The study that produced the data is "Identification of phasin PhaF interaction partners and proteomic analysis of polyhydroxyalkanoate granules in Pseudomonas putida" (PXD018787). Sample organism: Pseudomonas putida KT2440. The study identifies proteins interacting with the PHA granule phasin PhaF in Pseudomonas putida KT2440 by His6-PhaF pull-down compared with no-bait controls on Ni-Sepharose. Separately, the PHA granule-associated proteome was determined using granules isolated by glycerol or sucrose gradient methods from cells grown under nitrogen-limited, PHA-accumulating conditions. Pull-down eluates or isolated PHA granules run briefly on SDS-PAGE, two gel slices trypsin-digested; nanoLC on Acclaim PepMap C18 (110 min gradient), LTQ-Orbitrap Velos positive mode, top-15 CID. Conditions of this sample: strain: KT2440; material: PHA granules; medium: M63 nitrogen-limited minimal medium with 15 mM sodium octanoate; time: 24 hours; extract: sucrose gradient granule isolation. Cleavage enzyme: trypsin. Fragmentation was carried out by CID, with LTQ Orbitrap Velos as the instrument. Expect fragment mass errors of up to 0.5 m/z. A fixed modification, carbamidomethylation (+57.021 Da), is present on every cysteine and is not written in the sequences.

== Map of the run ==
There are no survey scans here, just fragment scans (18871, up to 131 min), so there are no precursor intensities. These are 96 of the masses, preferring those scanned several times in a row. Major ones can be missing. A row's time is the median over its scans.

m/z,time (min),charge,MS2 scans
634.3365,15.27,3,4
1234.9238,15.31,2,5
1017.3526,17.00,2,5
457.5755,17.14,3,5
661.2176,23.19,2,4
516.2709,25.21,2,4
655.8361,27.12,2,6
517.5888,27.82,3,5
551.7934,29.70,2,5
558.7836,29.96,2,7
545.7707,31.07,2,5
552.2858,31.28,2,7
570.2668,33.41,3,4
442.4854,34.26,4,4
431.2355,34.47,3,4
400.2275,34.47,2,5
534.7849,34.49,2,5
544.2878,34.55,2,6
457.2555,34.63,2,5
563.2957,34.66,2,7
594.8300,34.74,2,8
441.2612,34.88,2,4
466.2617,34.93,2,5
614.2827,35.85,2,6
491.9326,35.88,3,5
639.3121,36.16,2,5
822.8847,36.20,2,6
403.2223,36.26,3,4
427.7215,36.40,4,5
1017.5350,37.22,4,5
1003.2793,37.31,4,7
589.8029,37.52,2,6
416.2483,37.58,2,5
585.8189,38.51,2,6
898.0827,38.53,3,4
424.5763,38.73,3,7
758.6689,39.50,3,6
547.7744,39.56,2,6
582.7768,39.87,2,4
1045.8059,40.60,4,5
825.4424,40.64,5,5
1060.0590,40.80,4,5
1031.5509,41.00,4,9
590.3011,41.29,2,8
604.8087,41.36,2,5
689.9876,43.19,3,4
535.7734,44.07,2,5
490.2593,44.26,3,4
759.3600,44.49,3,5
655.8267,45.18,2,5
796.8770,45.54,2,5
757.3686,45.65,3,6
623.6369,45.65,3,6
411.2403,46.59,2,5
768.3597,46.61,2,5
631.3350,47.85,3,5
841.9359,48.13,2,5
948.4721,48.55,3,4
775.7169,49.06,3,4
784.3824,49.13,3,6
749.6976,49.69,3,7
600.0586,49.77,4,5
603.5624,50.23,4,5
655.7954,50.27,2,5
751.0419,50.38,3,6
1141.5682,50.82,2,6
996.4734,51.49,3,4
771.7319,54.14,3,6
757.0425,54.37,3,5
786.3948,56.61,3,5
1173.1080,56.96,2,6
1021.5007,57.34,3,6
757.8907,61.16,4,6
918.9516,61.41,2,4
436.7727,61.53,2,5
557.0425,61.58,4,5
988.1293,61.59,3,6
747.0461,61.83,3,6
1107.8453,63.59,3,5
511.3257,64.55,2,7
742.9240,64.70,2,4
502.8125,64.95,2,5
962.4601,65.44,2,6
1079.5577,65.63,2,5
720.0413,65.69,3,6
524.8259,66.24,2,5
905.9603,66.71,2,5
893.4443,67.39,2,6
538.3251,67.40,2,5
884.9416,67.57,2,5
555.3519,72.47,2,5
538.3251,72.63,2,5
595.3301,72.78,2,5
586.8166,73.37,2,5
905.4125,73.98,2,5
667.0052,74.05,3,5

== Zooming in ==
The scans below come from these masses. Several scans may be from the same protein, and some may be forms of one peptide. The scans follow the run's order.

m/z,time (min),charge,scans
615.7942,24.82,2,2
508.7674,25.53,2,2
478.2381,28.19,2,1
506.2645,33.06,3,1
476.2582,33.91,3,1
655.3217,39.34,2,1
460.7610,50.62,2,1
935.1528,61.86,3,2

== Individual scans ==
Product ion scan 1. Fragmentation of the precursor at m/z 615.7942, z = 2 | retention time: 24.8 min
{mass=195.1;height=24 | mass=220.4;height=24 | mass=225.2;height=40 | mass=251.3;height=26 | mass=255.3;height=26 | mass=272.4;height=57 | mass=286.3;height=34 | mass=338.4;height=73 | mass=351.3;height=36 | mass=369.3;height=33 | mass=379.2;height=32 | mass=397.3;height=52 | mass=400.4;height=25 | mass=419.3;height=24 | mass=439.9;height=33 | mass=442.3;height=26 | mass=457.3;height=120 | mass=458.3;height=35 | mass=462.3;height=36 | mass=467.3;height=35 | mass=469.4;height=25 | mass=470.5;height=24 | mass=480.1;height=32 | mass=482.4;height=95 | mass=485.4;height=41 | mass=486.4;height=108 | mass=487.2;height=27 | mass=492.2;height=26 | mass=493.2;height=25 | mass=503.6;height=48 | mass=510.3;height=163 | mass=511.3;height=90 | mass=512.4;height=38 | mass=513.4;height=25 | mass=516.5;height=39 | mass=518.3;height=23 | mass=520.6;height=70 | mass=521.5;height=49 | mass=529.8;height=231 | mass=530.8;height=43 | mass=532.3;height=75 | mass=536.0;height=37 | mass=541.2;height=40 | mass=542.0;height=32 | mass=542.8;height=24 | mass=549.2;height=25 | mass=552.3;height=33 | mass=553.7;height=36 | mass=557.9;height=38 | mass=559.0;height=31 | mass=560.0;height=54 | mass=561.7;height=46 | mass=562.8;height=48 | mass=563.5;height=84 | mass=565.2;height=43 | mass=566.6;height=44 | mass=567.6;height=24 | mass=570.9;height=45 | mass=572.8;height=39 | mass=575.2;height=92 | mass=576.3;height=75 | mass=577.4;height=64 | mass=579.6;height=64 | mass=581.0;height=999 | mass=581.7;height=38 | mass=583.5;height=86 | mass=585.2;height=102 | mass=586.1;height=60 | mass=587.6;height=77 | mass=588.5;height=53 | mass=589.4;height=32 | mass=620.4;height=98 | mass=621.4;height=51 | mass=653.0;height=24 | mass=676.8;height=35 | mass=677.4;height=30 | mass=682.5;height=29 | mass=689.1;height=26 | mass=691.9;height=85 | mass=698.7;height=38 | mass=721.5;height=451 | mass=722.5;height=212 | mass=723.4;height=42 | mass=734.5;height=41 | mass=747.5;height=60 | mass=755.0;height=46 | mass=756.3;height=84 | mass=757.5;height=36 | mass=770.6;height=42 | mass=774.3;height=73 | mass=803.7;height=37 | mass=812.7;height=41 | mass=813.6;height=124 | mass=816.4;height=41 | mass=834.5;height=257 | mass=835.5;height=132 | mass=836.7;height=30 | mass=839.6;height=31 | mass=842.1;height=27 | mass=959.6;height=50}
Top hit: GDSHLTYGQPR (confidence 99%)
Peaks accounted for: 457.3: y4 | 620.4: y5 | 721.5: y6 | 834.5: y7 | 486.4: y8(2+) | 529.8: y9(2+) | 397.3: b4 | 510.3: b5 | 816.4: y7-H2O | 379.2: b4-H2O | 492.2: b5-H2O | 756.3: b7-H2O | 458.3: y4 isotope | 621.4: y5 isotope | 722.5: y6 isotope | 757.5: b7-H2O isotope | 835.5: y7 isotope

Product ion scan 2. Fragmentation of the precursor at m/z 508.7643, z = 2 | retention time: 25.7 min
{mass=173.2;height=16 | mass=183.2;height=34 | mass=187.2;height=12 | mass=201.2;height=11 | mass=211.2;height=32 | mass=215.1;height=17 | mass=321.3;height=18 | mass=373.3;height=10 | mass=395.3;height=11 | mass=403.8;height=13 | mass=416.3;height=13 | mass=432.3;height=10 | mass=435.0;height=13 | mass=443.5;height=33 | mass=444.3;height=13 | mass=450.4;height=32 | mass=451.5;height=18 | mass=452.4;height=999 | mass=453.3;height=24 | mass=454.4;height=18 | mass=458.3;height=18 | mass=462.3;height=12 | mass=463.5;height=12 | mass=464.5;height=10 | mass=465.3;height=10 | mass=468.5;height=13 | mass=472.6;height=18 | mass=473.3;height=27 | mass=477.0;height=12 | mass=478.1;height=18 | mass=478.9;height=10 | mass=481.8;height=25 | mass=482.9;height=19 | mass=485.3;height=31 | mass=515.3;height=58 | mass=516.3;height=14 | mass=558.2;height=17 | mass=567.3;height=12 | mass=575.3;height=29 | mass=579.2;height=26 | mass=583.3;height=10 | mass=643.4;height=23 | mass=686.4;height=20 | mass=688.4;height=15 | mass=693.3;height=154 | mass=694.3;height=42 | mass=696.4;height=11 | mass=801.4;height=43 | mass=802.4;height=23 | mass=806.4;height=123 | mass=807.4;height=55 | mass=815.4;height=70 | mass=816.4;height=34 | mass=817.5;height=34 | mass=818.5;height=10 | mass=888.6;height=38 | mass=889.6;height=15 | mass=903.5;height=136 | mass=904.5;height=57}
Top hit: IPLNEESSK (confidence 99%)
Peaks accounted for: 450.4: y4 | 579.2: y5 | 693.3: y6 | 806.4: y7 | 903.5: y8 | 452.4: y8(2+) | 211.2: b2 | 183.2: a2 | 694.3: y6 isotope | 807.4: y7 isotope | 904.5: y8 isotope

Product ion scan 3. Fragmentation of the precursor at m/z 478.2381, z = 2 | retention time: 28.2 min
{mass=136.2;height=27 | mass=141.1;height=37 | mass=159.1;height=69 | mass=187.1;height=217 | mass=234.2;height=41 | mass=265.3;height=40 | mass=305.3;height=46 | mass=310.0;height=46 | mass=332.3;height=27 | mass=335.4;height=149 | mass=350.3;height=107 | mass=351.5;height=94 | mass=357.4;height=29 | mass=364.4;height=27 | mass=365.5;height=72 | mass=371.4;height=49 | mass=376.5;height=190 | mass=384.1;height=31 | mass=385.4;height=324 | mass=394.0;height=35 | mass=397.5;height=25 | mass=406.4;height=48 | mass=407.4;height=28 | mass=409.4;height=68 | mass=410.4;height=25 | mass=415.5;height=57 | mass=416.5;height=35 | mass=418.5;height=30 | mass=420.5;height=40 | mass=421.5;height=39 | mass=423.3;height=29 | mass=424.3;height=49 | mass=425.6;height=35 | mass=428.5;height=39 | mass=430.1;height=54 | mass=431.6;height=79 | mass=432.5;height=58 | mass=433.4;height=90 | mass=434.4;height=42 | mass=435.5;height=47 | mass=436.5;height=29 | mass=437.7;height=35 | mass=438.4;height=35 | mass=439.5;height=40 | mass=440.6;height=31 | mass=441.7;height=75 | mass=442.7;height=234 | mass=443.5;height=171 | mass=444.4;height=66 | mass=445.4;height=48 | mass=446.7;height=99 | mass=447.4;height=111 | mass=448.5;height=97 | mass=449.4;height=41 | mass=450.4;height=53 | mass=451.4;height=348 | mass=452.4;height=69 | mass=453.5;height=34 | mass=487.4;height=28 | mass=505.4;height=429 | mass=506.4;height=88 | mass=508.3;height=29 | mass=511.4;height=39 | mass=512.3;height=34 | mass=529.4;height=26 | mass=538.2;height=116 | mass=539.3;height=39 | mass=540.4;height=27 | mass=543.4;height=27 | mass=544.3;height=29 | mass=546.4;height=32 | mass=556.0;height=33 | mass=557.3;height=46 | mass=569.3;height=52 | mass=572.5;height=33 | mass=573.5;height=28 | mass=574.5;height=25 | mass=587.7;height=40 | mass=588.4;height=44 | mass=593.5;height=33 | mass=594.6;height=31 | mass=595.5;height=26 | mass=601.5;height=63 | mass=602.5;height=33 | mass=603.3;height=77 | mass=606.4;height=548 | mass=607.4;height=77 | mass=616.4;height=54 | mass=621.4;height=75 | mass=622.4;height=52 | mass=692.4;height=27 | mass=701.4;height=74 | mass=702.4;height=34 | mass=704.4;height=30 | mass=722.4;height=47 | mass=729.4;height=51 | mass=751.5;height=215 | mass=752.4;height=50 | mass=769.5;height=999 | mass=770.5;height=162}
Top hit: GEYTGLTSK (confidence 99%)
Peaks accounted for: 234.2: y2 | 335.4: y3 | 505.4: y5 | 606.4: y6 | 769.5: y7 | 385.4: y7(2+) | 187.1: b2 | 350.3: b3 | 451.4: b4 | 508.3: b5 | 621.4: b6 | 722.4: b7 | 751.5: y7-H2O | 376.5: y7-H2O(2+) | 433.4: b4-H2O | 603.3: b6-H2O | 704.4: b7-H2O | 136.2: immonium Y | 452.4: b4 isotope | 506.4: y5 isotope | 607.4: y6 isotope | 770.5: y7 isotope

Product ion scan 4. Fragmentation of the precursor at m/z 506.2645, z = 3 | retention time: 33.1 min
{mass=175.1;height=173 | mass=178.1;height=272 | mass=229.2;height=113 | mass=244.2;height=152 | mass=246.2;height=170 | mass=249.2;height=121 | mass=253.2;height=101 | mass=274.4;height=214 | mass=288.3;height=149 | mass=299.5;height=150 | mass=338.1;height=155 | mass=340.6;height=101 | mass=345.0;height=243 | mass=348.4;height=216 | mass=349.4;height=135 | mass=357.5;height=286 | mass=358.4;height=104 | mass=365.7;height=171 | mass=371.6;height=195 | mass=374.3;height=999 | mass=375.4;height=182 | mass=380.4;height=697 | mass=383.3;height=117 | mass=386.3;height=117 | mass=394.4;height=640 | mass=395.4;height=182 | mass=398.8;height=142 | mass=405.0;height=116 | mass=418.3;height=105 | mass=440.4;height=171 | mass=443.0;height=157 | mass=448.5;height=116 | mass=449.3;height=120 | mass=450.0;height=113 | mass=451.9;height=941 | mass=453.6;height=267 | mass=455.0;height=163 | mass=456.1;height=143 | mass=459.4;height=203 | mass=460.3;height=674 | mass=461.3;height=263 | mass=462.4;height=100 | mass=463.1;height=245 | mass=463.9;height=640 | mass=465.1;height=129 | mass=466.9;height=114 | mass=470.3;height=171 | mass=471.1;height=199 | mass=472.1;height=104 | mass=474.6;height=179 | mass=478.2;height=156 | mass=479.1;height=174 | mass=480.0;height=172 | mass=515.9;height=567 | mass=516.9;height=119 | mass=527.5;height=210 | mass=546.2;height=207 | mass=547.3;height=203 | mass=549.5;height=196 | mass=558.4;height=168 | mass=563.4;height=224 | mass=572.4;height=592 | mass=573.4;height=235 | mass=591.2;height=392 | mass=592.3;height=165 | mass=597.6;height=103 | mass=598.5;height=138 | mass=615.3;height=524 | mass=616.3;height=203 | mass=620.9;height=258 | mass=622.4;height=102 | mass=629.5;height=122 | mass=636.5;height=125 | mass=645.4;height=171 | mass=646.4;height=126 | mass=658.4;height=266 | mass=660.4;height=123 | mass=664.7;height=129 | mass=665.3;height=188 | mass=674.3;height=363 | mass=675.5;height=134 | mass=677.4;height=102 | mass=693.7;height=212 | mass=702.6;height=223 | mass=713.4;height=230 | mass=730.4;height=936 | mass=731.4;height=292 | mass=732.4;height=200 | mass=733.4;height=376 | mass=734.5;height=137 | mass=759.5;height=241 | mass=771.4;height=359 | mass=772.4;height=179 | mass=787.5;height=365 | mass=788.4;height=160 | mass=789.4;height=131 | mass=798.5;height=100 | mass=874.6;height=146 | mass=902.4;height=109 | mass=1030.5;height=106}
Top hit: LPGHGEPVDQLQAR (confidence 99%)
Peaks accounted for: 175.1: y1 | 246.2: y2 | 374.3: y3 | 615.3: y5 | 730.4: y6 | 463.9: y8(2+) | 702.6: y13(2+) | 591.2: b6 | 787.5: b8 | 394.4: b8(2+) | 902.4: b9 | 451.9: b9(2+) | 1030.5: b10 | 515.9: b10(2+) | 572.4: b11(2+) | 636.5: b12(2+) | 470.3: y4-NH3 | 375.4: y3 isotope | 592.3: b6 isotope | 616.3: y5 isotope | 731.4: y6 isotope | 788.4: b8 isotope

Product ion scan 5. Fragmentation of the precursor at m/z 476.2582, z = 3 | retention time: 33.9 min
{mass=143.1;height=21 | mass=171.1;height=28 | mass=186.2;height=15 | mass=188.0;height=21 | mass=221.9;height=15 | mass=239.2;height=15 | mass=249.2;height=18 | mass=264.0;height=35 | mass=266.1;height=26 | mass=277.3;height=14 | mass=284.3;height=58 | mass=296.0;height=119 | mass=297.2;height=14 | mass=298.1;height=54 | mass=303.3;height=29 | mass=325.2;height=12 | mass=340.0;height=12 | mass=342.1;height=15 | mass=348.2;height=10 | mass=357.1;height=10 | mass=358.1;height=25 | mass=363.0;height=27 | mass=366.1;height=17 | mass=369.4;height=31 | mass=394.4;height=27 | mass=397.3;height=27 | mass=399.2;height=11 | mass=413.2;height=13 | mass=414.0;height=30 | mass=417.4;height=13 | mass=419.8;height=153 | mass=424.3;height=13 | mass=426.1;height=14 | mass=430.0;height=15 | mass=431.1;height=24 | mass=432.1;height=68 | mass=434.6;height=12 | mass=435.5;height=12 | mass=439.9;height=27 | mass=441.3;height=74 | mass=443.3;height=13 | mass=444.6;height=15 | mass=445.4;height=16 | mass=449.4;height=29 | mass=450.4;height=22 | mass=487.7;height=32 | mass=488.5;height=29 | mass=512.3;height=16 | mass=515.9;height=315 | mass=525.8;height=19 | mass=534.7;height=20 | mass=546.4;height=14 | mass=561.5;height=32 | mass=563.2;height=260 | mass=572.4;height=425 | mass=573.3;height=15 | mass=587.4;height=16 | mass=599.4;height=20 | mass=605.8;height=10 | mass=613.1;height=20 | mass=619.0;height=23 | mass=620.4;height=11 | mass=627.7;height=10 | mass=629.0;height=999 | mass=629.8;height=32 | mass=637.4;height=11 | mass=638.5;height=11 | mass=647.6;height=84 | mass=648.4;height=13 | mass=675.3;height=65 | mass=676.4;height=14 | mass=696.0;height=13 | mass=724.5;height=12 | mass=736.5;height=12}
Top hit: GILLDGASQPGDKR (confidence 99%)
Peaks accounted for: 303.3: y2 | 572.4: y5 | 394.4: y7(2+) | 515.9: y10(2+) | 629.0: y12(2+) | 171.1: b2 | 284.3: b3 | 397.3: b4 | 369.4: a4 | 563.2: b12(2+) or y11-H2O(2+) | 573.3: y5 isotope

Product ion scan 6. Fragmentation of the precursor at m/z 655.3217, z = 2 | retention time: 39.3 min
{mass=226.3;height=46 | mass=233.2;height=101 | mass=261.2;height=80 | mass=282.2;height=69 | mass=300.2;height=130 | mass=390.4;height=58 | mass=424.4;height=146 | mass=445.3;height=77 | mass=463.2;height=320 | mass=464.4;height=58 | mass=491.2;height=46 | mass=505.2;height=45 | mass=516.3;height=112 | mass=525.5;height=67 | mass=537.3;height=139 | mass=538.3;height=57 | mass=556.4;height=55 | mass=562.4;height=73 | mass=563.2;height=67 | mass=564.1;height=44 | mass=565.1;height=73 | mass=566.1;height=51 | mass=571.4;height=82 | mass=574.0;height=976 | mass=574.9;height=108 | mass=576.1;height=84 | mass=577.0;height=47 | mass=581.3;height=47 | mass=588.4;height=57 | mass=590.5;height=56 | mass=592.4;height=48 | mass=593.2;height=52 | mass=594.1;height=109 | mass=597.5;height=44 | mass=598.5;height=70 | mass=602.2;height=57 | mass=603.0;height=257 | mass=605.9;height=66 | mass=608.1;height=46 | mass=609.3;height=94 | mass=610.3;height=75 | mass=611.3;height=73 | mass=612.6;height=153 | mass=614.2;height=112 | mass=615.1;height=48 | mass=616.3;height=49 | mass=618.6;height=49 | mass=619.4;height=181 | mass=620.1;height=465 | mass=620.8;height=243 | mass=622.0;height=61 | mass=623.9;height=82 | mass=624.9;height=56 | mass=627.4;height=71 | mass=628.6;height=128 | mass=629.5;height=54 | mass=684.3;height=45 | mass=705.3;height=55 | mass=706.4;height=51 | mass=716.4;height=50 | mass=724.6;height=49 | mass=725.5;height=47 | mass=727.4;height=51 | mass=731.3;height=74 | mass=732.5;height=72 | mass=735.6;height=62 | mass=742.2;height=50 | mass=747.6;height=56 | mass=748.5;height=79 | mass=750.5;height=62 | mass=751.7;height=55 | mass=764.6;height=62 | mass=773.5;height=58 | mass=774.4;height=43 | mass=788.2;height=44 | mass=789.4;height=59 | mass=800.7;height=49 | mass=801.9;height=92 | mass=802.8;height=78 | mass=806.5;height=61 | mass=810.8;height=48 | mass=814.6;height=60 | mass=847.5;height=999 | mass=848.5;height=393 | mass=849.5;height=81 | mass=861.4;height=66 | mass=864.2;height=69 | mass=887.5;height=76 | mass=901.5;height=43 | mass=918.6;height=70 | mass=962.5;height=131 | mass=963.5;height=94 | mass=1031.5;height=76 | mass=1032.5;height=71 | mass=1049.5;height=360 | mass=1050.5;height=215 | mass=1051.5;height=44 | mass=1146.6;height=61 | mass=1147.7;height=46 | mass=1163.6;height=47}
Top hit: YPSDPNVNYIK (confidence 99%)
Peaks accounted for: 537.3: y4 | 750.5: y6 | 847.5: y7 | 424.4: y7(2+) | 962.5: y8 | 1049.5: y9 | 574.0: y10(2+) | 261.2: b2 | 463.2: b4 | 773.5: b7 | 887.5: b8 | 1050.5: b9 | 1163.6: b10 | 619.4: y5-NH3 | 1031.5: y9-H2O | 516.3: y9-H2O(2+) | 445.3: b4-H2O | 233.2: a2 | 464.4: b4 isotope | 538.3: y4 isotope | 848.5: y7 isotope | 963.5: y8 isotope | 1051.5: b9 isotope

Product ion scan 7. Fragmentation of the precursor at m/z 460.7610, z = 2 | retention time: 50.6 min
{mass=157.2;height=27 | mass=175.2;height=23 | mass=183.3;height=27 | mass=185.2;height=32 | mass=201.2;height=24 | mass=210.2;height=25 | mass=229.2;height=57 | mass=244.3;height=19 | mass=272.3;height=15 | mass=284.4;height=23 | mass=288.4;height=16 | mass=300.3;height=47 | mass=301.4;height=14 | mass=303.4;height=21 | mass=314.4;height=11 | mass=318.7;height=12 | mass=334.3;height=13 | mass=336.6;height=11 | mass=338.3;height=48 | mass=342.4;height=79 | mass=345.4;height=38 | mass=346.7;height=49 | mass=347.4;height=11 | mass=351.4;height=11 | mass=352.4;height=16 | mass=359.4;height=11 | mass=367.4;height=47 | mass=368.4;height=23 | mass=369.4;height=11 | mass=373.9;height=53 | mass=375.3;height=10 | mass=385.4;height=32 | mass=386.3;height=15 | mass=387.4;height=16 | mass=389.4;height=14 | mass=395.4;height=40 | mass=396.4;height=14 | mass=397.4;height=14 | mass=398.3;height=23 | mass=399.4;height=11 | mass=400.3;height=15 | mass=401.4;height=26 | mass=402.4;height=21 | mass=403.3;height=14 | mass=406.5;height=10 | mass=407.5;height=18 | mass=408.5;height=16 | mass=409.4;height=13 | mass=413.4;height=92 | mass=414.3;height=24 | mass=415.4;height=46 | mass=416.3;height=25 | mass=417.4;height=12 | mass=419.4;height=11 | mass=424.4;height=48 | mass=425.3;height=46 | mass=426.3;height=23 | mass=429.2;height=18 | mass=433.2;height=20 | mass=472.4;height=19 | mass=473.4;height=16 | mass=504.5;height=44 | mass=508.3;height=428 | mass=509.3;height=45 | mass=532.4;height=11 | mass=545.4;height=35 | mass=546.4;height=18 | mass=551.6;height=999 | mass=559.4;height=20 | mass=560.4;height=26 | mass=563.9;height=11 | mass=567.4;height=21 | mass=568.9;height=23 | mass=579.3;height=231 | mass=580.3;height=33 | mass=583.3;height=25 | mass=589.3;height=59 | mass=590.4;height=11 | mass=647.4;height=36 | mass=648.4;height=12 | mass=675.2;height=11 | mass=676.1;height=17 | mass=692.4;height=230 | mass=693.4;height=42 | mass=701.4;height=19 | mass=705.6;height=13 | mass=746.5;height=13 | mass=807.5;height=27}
Top hit: LDLAGLYR (confidence 99%)
Peaks accounted for: 175.2: y1 | 338.3: y2 | 508.3: y4 | 579.3: y5 | 692.4: y6 | 807.5: y7 | 229.2: b2 | 342.4: b3 | 413.4: b4 | 157.2: y1-H2O | 201.2: a2 | 414.3: b4 isotope | 509.3: y4 isotope | 580.3: y5 isotope | 693.4: y6 isotope

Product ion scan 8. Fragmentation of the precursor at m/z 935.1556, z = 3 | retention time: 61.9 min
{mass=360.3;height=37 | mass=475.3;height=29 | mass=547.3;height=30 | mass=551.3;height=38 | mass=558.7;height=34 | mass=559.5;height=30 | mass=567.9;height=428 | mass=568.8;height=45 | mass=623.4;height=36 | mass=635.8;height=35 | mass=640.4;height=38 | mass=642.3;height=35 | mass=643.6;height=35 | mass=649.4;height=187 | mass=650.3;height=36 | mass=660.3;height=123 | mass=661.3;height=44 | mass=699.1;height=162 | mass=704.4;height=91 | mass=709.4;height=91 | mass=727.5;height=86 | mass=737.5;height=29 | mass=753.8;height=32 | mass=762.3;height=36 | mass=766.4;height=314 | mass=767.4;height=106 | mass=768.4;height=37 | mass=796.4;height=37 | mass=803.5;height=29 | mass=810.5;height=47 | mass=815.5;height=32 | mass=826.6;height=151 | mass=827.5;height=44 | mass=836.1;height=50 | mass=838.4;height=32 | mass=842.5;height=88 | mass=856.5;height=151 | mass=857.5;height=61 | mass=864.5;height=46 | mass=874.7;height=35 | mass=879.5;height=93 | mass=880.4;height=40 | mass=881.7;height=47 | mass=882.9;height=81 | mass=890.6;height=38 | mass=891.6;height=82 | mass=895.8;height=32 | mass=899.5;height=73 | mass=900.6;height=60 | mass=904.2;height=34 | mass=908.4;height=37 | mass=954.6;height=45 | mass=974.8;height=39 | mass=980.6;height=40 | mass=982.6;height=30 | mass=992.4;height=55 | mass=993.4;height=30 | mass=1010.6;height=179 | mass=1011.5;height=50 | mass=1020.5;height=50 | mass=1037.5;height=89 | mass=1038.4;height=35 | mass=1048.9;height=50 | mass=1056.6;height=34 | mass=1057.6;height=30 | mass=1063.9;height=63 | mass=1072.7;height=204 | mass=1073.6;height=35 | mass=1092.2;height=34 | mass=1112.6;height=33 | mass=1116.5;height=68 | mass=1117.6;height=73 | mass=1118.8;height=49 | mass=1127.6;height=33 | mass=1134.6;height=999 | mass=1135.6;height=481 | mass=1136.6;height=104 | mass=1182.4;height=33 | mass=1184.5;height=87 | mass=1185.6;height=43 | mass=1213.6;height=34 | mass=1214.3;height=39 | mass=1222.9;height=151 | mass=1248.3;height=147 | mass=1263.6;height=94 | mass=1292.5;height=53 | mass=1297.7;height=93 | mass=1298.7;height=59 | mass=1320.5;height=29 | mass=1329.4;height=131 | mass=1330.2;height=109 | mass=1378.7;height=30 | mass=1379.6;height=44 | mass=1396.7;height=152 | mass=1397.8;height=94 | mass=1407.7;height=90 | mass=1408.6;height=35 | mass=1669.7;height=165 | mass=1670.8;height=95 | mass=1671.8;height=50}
Top hit: LFVN[Deamidated]GQPVAEQLVGSEPGTLGSAQLYK (confidence 95%)
Peaks accounted for: 551.3: y4 | 709.4: y6 | 766.4: y7 | 879.5: y8 | 980.6: y9 | 1037.5: y10 | 1134.6: y11 | 567.9: y11(2+) | 1263.6: y12 | 1407.7: y14 | 704.4: y14(2+) | 753.8: y15(2+) | 810.5: y16(2+) | 1072.7: y21(2+) | 1222.9: y24(2+) | 360.3: b3 | 475.3: b4 | 660.3: b6 | 856.5: b8 | 1056.6: b10 | 1184.5: b11 | 1297.7: b12 | 649.4: b12(2+) | 1396.7: b13 | 699.1: b13(2+) | 727.5: b14(2+) | 1669.7: b16 | 1329.4: b26(2+) | 1020.5: y10-NH3 | 1117.6: y11-NH3 | 642.3: b6-H2O | 826.6: b16-H2O(2+) | 1010.6: b20-H2O(2+) | 661.3: b6 isotope | 767.4: y7 isotope | 857.5: b8 isotope | 880.4: y8 isotope | 1118.8: y11-NH3 isotope | 1135.6: y11 isotope | 1185.6: b11 isotope | 1298.7: b12 isotope | 1397.8: b13 isotope | 1408.6: y14 isotope | 1670.8: b16 isotope

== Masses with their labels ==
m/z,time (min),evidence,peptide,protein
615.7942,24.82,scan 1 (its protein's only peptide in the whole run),GDSHLTYGQPR,Universal stress protein (Q88L05) (rests on one peptide)
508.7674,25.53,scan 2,IPLNEESSK,hpd
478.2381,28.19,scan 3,GEYTGLTSK,hpd
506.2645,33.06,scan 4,LPGHGEPVDQLQAR,hpd
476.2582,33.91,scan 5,GILLDGASQPGDKR,hpd
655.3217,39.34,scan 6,YPSDPNVNYIK,lepB
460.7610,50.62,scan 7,LDLAGLYR,pydP
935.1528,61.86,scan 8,LFVN[Deamidated]GQPVAEQLVGSEPGTLGSAQLYK,lepB

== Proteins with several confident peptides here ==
- Scans 2, 3, 4 and 5: 4 peptides of 4-hydroxyphenylpyruvate dioxygenase (hpd, Q88HC7). These scans cover residues 195-203, 214-222 and 279-306 of its 358 residues.
- Scans 6 and 8: 2 peptides of Signal peptidase I (lepB, Q88MY6). These scans cover residues 135-145 and 163-189 of its 284 residues.